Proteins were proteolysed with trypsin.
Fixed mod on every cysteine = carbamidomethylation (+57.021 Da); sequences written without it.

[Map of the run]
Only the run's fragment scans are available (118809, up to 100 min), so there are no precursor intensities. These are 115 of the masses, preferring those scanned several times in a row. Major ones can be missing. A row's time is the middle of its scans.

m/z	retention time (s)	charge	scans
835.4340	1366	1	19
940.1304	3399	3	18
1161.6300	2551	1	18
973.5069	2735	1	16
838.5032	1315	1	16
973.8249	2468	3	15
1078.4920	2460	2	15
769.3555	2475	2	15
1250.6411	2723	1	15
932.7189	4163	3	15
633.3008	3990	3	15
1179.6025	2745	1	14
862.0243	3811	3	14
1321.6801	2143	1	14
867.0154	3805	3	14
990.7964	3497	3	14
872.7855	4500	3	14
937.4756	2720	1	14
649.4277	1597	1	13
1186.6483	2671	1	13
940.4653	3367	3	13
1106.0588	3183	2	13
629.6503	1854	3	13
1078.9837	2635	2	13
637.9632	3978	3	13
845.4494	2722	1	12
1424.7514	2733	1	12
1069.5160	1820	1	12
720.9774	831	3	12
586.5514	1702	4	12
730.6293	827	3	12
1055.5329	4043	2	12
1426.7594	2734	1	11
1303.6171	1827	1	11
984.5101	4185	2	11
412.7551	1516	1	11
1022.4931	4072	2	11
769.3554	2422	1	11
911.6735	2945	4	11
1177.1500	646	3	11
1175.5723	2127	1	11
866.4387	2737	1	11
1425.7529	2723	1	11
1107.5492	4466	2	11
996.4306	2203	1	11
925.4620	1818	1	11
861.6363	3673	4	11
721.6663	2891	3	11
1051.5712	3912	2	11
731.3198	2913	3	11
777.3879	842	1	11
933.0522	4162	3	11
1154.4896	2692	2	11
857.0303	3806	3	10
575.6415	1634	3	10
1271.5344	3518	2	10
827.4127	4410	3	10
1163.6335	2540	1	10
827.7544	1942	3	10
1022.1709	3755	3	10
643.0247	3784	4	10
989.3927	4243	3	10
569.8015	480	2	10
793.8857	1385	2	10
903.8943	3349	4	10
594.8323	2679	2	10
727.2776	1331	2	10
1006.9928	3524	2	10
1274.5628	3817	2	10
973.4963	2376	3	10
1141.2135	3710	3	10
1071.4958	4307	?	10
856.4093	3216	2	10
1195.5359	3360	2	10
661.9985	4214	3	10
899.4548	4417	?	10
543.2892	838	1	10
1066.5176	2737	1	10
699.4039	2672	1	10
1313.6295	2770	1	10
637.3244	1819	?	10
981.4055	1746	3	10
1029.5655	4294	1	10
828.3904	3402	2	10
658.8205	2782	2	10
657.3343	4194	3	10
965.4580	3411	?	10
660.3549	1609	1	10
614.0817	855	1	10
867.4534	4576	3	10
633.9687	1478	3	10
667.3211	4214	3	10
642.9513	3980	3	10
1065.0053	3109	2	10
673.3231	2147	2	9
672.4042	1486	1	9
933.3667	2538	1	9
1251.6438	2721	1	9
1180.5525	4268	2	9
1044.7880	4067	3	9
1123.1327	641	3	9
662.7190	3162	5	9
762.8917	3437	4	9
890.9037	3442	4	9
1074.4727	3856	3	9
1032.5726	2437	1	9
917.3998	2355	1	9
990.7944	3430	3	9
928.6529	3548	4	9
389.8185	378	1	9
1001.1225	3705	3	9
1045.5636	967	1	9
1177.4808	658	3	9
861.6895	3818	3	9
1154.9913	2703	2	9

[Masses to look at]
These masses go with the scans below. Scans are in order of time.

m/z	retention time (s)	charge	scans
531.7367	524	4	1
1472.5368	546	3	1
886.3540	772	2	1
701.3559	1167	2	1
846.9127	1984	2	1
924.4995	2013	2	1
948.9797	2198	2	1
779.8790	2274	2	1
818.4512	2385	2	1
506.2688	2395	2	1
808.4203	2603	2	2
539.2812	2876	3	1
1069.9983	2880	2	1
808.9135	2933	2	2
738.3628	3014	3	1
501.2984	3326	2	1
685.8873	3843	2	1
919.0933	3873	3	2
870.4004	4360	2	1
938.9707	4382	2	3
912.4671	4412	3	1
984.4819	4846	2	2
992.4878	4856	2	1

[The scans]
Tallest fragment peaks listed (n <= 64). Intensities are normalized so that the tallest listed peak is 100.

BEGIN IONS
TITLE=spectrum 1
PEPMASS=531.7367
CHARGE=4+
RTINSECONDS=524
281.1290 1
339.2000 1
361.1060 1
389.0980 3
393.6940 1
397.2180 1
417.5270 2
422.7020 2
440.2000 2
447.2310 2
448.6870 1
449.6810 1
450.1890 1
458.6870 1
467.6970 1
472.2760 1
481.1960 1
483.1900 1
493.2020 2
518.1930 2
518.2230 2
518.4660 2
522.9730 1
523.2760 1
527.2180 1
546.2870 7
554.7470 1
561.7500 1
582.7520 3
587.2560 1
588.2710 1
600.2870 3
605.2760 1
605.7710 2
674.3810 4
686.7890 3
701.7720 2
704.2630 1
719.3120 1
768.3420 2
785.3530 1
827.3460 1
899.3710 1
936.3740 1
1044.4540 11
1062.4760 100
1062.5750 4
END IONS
Sequence: unknown

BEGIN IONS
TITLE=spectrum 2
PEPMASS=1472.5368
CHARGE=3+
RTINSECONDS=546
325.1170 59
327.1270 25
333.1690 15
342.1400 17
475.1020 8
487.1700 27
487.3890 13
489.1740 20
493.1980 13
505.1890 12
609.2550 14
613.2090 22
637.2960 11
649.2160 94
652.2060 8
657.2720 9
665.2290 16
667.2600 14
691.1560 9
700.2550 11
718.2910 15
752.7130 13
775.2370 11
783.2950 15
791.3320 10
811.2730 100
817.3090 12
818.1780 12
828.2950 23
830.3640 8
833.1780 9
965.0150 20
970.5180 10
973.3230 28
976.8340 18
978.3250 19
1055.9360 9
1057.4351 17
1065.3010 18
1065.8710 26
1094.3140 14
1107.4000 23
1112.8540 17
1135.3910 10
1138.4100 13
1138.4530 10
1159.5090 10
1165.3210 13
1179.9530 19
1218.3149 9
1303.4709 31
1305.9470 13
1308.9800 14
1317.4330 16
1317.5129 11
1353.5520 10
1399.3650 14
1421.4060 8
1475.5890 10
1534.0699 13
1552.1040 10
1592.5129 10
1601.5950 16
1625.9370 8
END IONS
Sequence: no confident match

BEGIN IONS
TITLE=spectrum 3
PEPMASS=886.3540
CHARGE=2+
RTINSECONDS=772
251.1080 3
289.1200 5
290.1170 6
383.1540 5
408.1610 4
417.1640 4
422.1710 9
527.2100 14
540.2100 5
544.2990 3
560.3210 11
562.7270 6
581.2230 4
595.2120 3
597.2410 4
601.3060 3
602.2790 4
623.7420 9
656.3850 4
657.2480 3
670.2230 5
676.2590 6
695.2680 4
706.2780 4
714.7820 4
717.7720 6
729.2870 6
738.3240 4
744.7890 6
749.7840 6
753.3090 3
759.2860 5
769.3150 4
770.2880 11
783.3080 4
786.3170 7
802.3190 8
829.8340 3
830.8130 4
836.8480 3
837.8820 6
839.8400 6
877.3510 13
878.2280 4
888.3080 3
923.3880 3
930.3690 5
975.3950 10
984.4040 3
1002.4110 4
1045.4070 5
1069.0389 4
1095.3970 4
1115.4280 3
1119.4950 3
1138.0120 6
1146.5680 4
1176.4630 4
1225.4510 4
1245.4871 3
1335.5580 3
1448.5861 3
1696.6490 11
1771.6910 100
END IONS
Sequence: GGSGGSHGGGSGFGGESGGSYG
Assignment confidence: 80%
Runners-up: something else 20%
Peaks accounted for:
- y4+, 383.1540
- y5-H2O+, 422.1710
- y6+, 527.2100
- b7+, 540.2100
- b8+, 597.2410
- y16-H2O++, 676.2590
- b18++, 695.2680
- b19-H2O++, 714.7820
- y9+, 770.2880
- b21-H2O++, 839.8400
- precursor-H2O++, 877.3510
- b13-H2O+, 984.4040
- b13+, 1002.4110
- b16+, 1245.4871
- b21+, 1696.6490
- precursor+, 1771.6910

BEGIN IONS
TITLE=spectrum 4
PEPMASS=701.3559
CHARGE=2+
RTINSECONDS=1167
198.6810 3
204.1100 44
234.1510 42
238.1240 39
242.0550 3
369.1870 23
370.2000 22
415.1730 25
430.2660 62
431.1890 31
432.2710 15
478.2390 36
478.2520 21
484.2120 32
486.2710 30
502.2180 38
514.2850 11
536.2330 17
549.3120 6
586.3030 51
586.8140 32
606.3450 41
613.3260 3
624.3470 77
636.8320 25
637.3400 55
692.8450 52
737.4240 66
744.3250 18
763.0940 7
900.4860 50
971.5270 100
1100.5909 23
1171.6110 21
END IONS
Sequence: ETAEAYLGHPVSK
Assignment confidence: 99%
Peaks accounted for:
- y4+, 430.2660
- b5-H2O+, 484.2120
- y9++, 486.2710
- b5+, 502.2180
- y5-H2O+, 549.3120
- y11++, 586.3030
- y6-H2O+, 606.3450
- y6+, 624.3470
- y12++, 636.8320
- precursor-NH3++, 692.8450
- y7+, 737.4240
- y8+, 900.4860
- y9+, 971.5270
- y10+, 1100.5909
- y11+, 1171.6110

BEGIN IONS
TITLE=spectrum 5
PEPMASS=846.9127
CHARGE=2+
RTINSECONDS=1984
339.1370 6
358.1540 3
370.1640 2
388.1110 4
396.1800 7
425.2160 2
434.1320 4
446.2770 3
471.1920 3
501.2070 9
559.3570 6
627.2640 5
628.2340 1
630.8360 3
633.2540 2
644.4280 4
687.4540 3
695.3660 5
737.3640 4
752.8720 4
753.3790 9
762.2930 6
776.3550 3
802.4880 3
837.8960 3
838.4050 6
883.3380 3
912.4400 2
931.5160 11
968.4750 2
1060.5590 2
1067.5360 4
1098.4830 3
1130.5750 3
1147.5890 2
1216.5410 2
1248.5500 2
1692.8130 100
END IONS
Sequence: GMDELSEEDKLTVAR
Assignment confidence: 99%
Peaks accounted for:
- y4+, 446.2770
- y5+, 559.3570
- y11++, 630.8360
- b6+, 633.2540
- y6+, 687.4540
- y12++, 695.3660
- y13++, 752.8720
- b7+, 762.2930
- y7+, 802.4880
- precursor-H2O++, 837.8960
- precursor-NH3++, 838.4050
- y8+, 931.5160
- y9+, 1060.5590
- y10-NH3+, 1130.5750
- y10+, 1147.5890
- precursor+, 1692.8130

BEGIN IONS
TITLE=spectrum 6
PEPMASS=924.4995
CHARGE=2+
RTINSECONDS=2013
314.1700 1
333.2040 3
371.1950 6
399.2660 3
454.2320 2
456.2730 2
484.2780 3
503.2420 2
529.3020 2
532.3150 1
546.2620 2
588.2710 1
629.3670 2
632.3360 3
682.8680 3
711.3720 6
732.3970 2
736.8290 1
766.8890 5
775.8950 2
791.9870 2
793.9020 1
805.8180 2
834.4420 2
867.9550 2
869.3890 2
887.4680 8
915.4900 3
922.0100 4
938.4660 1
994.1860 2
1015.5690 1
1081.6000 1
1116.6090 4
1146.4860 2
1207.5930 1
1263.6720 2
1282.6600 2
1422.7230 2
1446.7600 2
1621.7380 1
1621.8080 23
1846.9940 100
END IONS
Sequence: LIAEGTFTKEEVQQVR
Assignment confidence: 99%
Peaks accounted for:
- int. IAE, 314.1700
- int. IAEG, 371.1950
- b5+, 484.2780
- y5+, 629.3670
- y10++, 632.3360
- y11++, 682.8680
- y12++, 711.3720
- b7+, 732.3970
- y13-H2O++, 766.8890
- y13++, 775.8950
- y15++, 867.9550
- y7+, 887.4680
- precursor-H2O++, 915.4900
- y8+, 1015.5690
- y9+, 1116.6090
- y10+, 1263.6720
- b13+, 1446.7600
- y14+, 1621.8080

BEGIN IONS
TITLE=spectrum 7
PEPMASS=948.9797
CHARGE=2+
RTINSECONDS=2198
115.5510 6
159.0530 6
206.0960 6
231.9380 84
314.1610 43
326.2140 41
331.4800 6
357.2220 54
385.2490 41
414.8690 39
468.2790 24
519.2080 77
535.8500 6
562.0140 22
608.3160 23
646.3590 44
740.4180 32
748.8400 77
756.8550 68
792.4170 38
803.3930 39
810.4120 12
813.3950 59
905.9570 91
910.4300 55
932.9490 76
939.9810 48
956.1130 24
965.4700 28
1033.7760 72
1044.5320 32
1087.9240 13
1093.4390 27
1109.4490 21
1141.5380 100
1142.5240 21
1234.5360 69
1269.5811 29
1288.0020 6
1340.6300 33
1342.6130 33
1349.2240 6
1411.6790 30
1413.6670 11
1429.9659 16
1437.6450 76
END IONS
Sequence: SAILTAAQCATYDEVKR
Assignment confidence: 90%
Peaks accounted for:
- b4+, 385.2490
- b5-H2O+, 468.2790
- y5+, 646.3590
- y13++, 756.8550
- y14++, 813.3950
- precursor-H2O++, 939.9810
- y9+, 1141.5380
- y10+, 1269.5811
- y11+, 1340.6300
- y12+, 1411.6790

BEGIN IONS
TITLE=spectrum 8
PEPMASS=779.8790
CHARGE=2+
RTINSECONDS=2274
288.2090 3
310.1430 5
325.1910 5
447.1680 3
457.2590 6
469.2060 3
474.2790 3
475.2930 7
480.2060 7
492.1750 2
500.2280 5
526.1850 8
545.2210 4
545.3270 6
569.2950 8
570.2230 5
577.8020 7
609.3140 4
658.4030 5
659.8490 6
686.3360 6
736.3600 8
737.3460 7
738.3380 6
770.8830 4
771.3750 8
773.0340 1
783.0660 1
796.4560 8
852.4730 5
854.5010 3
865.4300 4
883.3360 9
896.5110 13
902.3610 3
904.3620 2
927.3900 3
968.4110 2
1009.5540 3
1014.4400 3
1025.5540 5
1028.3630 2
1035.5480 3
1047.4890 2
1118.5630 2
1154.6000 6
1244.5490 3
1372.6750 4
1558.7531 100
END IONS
Sequence: STDTEETHLAWIR
Assignment confidence: 99%
Peaks accounted for:
- y3-NH3+, 457.2590
- y3+, 474.2790
- y4+, 545.3270
- y9-NH3++, 569.2950
- y9++, 577.8020
- y5+, 658.4030
- y12++, 736.3600
- precursor-H2O++, 770.8830
- precursor-NH3++, 771.3750
- b8-H2O+, 883.3360
- y7+, 896.5110
- b9+, 1014.4400
- y8+, 1025.5540
- y9+, 1154.6000
- precursor+, 1558.7531

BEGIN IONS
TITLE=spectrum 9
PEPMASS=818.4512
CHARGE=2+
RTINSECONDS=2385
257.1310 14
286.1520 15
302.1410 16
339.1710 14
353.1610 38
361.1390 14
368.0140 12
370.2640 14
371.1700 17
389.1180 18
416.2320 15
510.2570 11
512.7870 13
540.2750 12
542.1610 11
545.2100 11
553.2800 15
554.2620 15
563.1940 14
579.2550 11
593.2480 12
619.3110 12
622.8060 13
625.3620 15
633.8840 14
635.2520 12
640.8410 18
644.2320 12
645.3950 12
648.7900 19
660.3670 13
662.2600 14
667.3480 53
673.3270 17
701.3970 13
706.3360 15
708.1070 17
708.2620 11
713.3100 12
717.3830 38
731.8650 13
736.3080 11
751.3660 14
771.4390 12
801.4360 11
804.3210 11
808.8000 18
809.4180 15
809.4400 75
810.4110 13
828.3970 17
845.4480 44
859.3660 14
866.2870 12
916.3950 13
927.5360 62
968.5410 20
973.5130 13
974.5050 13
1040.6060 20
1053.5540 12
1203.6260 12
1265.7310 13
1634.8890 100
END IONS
Sequence: QQNPQLGVQQVLQR
Assignment confidence: 90%
Peaks accounted for:
- y2-NH3+, 286.1520
- b3-H2O+, 353.1610
- b3+, 371.1700
- b5-NH3+, 579.2550
- y6+, 771.4390
- precursor-H2O++, 809.4400
- y8+, 927.5360
- y9+, 1040.6060
- b11-NH3+, 1203.6260
- y11+, 1265.7310

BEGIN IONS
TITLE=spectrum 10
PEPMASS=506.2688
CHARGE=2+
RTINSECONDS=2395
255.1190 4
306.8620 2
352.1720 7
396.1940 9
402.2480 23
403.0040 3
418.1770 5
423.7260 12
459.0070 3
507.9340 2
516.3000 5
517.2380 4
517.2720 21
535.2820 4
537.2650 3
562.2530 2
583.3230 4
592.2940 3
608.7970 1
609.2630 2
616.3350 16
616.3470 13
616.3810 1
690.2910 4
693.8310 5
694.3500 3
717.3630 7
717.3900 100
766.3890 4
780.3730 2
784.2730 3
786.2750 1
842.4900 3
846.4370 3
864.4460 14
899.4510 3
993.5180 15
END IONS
Sequence: FFTVDAGVR
Assignment confidence: 99%
Peaks accounted for:
- b3+, 396.1940
- y4+, 402.2480
- y8-H2O++, 423.7260
- y5+, 517.2720
- y6+, 616.3470
- y7+, 717.3900
- y8-H2O+, 846.4370
- y8+, 864.4460

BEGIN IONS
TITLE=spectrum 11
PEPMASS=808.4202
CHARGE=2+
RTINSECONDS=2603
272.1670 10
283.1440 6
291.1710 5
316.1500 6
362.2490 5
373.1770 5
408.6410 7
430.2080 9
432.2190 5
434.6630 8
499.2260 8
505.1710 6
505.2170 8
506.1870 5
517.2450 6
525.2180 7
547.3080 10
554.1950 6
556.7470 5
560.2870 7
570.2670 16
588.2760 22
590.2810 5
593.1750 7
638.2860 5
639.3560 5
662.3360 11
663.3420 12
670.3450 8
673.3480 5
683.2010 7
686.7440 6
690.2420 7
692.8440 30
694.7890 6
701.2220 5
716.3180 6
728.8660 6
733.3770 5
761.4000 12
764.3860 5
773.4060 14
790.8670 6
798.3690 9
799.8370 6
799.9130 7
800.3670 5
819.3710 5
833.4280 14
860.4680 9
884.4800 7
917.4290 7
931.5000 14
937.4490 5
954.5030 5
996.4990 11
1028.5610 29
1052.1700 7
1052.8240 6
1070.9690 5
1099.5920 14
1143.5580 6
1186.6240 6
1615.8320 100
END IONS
Sequence: APNFSAPAVVDGEITK
Assignment confidence: 99%
Peaks accounted for:
- b3+, 283.1440
- b4+, 430.2080
- b5-H2O+, 499.2260
- b5+, 517.2450
- y5+, 547.3080
- b6-H2O+, 570.2670
- b6+, 588.2760
- y6+, 662.3360
- y7+, 761.4000
- y15-NH3++, 764.3860
- precursor-NH3++, 799.9130
- y8+, 860.4680
- y9+, 931.5000
- b10+, 954.5030
- y10+, 1028.5610
- y11+, 1099.5920
- y12+, 1186.6240
- precursor+, 1615.8320

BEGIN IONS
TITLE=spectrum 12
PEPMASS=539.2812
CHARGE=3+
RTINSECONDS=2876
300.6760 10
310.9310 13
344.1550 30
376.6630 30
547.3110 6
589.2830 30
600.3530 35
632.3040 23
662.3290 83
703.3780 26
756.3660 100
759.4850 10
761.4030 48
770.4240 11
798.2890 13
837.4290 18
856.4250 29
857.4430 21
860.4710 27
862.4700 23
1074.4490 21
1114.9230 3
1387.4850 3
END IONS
Same neutral mass as scan 11, at another charge, but 5 min later. Recurring here: that scan's y5+, y6+, y7+ and y8+.
Sequence: APNFSAPAVVDGEITK
Assignment confidence: 90%
Peaks accounted for:
- y5+, 547.3110
- y6+, 662.3290
- b8+, 756.3660
- y7+, 761.4030
- b9-H2O+, 837.4290
- y8+, 860.4710

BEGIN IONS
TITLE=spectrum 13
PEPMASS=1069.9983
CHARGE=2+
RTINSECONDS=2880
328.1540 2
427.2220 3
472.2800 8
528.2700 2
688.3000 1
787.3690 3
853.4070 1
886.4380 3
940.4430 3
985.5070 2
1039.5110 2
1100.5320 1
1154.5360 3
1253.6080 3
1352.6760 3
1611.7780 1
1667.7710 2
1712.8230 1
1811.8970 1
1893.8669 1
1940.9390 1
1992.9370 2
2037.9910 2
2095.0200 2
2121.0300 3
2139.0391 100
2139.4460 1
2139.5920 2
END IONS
Sequence: TPEVTCVVVDVSHEDPEVQ
Assignment confidence: 90%
Peaks accounted for:
- b3+, 328.1540
- b4+, 427.2220
- b5+, 528.2700
- b6+, 688.3000
- b7+, 787.3690
- b8+, 886.4380
- b9+, 985.5070
- b10+, 1100.5320
- b15+, 1667.7710
- b17+, 1893.8669
- b18+, 1992.9370

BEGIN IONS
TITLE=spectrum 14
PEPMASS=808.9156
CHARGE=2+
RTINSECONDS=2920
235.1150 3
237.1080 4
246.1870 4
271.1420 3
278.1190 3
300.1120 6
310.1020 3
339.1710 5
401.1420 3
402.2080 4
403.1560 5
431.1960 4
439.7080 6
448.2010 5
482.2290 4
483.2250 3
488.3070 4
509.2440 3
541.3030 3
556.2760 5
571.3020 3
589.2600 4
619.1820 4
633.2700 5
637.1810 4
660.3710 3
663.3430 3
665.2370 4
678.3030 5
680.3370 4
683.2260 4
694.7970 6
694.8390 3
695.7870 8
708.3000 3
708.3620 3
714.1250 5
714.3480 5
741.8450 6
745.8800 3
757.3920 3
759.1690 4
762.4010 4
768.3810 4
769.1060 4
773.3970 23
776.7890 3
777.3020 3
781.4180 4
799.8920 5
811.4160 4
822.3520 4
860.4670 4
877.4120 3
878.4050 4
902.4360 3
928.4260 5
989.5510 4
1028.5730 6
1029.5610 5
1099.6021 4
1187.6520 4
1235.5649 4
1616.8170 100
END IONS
Compared with scan 11, the neutral mass is about 0.99 Da heavier. The peaks in common include scan 11's y8+, y10+ and y11+. Moved by the same mass: scan 11's b4+ to 431.1960, b6+ to 589.2600.
Sequence: APN[Deamidated]FSAPAVVDGEITK
Assignment confidence: 50%
Runners-up: something else 50%
Peaks accounted for:
- b4+, 431.1960
- y11-H2O++, 541.3030
- b6+, 589.2600
- y15++, 773.3970
- precursor-H2O++, 799.8920
- y8+, 860.4670
- y10+, 1028.5730
- y11+, 1099.6021
- precursor+, 1616.8170

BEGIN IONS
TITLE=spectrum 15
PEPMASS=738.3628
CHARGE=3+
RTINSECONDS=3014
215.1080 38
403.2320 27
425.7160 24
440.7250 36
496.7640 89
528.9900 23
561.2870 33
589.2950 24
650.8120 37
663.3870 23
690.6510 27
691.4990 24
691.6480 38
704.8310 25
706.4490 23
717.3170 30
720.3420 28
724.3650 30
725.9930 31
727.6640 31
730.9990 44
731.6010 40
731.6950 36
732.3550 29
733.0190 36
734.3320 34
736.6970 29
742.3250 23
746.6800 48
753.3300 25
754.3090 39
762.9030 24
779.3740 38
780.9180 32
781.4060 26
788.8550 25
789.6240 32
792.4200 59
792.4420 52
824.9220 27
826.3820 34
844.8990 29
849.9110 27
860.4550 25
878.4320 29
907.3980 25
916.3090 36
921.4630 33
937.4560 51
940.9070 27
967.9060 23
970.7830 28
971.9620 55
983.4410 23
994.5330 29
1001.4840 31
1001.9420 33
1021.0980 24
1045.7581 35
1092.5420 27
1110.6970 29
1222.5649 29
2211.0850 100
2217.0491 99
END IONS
Sequence: LGEHNIDVLEGN[Deamidated]EQ[Deamidated]FINAAK
Assignment confidence: 30%
Runners-up: LGEHNIDVLEGNEQ[Deamidated]FINAAK with an M+1 precursor 10%; something else 60%
Peaks accounted for, assuming the first:
- y4+, 403.2320
- b11++, 589.2950
- y6+, 663.3870
- precursor-H2O+++, 732.3550
- b7+, 779.3740
- y7+, 792.4200
- b8+, 878.4320
- y8+, 921.4630
- y11+, 1222.5649

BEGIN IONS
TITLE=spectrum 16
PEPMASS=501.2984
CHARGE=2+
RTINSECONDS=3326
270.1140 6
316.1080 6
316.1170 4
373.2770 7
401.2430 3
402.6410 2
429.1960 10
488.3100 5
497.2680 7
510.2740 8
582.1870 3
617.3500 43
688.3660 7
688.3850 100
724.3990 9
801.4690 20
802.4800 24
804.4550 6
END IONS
Sequence: SLIAEDLLK
Assignment confidence: 99%
Peaks accounted for:
- y3+, 373.2770
- y7++, 401.2430
- int. IAED, 429.1960
- y4+, 488.3100
- y5+, 617.3500
- y6+, 688.3850
- b7-H2O+, 724.3990
- y7+, 801.4690

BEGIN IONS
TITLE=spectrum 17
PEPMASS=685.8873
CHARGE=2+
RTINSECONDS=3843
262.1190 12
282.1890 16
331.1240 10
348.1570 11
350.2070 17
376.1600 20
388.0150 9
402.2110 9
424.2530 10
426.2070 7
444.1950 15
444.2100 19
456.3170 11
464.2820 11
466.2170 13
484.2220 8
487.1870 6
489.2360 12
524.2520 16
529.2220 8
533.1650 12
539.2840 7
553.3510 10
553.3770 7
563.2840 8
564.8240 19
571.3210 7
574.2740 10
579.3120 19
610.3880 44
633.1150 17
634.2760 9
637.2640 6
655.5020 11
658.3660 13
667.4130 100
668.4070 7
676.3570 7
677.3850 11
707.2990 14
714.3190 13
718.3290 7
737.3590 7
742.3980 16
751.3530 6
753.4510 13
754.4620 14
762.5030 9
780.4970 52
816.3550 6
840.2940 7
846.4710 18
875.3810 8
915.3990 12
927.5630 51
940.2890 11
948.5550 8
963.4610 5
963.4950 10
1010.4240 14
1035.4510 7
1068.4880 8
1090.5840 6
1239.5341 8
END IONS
Sequence: GN[Deamidated]GTIFLGGPPLVK
Assignment confidence: 95%
Peaks accounted for:
- b4+, 331.1240
- b5+, 444.2100
- y4+, 456.3170
- y9++, 464.2820
- y6+, 610.3880
- y7+, 667.4130
- y8+, 780.4970
- y9+, 927.5630

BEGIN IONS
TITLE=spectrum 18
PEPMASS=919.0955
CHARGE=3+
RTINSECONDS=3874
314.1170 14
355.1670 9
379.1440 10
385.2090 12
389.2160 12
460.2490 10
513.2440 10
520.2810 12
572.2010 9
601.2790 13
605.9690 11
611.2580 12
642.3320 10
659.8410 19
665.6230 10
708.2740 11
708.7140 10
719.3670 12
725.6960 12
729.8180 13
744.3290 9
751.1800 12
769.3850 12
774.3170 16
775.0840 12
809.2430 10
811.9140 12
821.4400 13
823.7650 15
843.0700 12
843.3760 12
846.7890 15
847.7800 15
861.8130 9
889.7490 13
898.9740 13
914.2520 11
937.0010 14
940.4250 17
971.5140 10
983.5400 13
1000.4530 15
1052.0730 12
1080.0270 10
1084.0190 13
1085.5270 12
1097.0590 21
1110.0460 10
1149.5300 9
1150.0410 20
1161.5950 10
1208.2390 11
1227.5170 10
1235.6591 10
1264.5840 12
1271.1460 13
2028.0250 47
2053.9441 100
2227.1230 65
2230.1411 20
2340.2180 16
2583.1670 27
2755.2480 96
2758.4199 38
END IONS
Sequence: TAGPMMIGCSEGGTSIEDLAEKFPEK
Assignment confidence: 90%
Peaks accounted for:
- y6++, 389.2160
- y4+, 520.2810
- y11++, 659.8410
- y20++, 1084.0190
- y21++, 1149.5300
- y21++ iso1, 1150.0410
- y19+, 2053.9441
- y24+, 2583.1670

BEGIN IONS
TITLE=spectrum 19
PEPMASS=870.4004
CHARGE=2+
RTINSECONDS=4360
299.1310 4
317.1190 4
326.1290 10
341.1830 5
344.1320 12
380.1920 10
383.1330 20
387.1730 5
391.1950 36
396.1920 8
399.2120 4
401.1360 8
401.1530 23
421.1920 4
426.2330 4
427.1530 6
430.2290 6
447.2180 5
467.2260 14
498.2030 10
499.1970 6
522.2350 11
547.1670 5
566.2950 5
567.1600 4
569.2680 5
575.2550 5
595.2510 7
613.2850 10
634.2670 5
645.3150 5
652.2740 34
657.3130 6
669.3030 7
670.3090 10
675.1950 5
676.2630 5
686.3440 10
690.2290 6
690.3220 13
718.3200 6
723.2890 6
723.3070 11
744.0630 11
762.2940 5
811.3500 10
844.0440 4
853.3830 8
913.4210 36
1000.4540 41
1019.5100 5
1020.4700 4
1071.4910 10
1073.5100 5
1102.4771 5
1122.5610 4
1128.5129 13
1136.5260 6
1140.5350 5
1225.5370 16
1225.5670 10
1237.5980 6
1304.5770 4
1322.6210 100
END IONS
Sequence: CLSGPPGASPFFMSER
Assignment confidence: 99%
Peaks accounted for:
- y3+, 391.1950
- y4+, 522.2350
- y11++, 613.2850
- y5-NH3+, 652.2740
- b7+, 669.3030
- y13++, 690.3220
- y7+, 913.4210
- y8+, 1000.4540
- b11+, 1071.4910
- y10+, 1128.5129
- y11+, 1225.5670
- y12+, 1322.6210

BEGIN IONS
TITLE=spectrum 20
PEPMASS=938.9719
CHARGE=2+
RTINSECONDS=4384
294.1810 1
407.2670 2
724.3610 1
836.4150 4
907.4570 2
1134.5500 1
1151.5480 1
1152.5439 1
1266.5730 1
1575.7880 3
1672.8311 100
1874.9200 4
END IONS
Sequence: unassigned

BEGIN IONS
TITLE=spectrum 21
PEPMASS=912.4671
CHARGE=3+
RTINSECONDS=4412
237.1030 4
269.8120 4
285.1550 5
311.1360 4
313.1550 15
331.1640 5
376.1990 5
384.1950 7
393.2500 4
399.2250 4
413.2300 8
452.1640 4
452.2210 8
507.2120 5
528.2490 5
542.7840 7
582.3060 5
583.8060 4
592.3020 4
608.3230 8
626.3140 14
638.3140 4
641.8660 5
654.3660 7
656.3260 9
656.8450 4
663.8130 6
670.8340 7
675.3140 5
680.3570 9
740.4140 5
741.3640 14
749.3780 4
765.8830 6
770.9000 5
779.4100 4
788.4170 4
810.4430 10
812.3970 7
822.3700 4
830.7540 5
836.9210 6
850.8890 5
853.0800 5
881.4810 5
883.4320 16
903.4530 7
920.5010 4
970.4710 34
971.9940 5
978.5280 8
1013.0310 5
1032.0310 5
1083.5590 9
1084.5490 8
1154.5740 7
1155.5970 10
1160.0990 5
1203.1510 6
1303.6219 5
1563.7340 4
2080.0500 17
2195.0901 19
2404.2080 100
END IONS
Sequence: AASTPLDGPSLANLSWALSAANVDHTR
Assignment confidence: 99%
Peaks accounted for:
- int. ANV, 285.1550
- b4-H2O+, 313.1550
- b4+, 331.1640
- int. STPL, 399.2250
- y3+, 413.2300
- y4+, 528.2490
- b7-H2O+, 638.3140
- b7+, 656.3260
- y12++, 670.8340
- y6+, 741.3640
- y14++, 770.9000
- y7+, 812.3970
- y8+, 883.4320
- y9+, 970.4710
- y20-NH3++, 1032.0310
- y10+, 1083.5590
- y11+, 1154.5740
- y20+, 2080.0500
- y21+, 2195.0901

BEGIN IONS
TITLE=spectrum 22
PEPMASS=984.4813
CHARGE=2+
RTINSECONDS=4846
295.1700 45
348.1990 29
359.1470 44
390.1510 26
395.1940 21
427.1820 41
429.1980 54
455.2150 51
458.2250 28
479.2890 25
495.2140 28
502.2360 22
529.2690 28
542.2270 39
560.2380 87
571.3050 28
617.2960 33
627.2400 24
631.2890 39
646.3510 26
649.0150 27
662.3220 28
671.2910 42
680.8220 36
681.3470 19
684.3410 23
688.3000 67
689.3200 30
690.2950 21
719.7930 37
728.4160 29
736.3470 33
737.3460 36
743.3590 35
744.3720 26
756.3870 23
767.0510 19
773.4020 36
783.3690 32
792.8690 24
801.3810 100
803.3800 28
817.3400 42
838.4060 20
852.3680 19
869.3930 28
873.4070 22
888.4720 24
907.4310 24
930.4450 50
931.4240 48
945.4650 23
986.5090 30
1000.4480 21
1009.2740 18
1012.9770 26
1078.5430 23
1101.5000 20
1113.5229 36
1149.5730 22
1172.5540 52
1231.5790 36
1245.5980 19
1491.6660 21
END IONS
Sequence: ADLEMQIESLTEELAYL
Assignment confidence: 99%
Peaks accounted for:
- y2+, 295.1700
- b4+, 429.1980
- int. QIES, 458.2250
- y4+, 479.2890
- int. LEMQ, 502.2360
- b5-H2O+, 542.2270
- b5+, 560.2380
- b6+, 688.3000
- b7-H2O+, 783.3690
- b7+, 801.3810
- y7+, 838.4060
- b9-NH3+, 1000.4480
- b10-NH3+, 1113.5229
- y10-H2O+, 1149.5730
- b11+, 1231.5790

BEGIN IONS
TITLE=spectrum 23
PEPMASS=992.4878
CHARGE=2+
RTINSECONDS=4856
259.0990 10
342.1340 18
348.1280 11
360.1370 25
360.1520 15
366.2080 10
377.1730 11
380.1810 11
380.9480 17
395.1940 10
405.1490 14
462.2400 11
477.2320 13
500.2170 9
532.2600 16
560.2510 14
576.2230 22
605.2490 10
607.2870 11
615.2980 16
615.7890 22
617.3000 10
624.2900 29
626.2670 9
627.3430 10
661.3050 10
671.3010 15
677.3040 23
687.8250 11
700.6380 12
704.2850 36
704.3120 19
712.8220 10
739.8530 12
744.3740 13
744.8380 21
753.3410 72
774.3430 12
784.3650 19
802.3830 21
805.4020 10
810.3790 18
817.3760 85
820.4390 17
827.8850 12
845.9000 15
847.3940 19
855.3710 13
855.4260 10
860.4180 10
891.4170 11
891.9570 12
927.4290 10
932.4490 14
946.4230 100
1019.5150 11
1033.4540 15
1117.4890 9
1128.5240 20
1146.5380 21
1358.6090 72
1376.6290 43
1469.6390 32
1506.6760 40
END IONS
Sequence: ADLEM[Oxidation]QIESLTEELAYL
Assignment confidence: 99%
Peaks accounted for:
- y3+, 366.2080
- int. ELAY, 477.2320
- b6+, 704.2850
- b7+, 817.3760
- b8+, 946.4230
- b9+, 1033.4540
- b10-H2O+, 1128.5240
- b10+, 1146.5380
- b12-H2O+, 1358.6090
- b12+, 1376.6290

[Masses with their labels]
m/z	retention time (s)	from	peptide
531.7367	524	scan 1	no label
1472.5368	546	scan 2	no label
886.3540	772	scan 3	GGSGGSHGGGSGFGGESGGSYG (uncertain)
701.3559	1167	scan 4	ETAEAYLGHPVSK
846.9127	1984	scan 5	GMDELSEEDKLTVAR
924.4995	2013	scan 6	LIAEGTFTKEEVQQVR
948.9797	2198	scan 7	SAILTAAQCATYDEVKR
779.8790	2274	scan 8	STDTEETHLAWIR
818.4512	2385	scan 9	QQNPQLGVQQVLQR
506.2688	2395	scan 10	FFTVDAGVR
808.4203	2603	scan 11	APNFSAPAVVDGEITK
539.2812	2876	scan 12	APNFSAPAVVDGEITK
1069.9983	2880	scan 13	TPEVTCVVVDVSHEDPEVQ
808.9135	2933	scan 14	APN[Deamidated]FSAPAVVDGEITK (uncertain)
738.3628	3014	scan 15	LGEHNIDVLEGN[Deamidated]EQ[Deamidated]FINAAK (only a guess)
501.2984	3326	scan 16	SLIAEDLLK
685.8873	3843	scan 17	GN[Deamidated]GTIFLGGPPLVK
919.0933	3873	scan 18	TAGPMMIGCSEGGTSIEDLAEKFPEK
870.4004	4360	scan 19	CLSGPPGASPFFMSER
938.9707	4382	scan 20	no label
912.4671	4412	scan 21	AASTPLDGPSLANLSWALSAANVDHTR
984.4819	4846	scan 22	ADLEMQIESLTEELAYL
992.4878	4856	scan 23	ADLEM[Oxidation]QIESLTEELAYL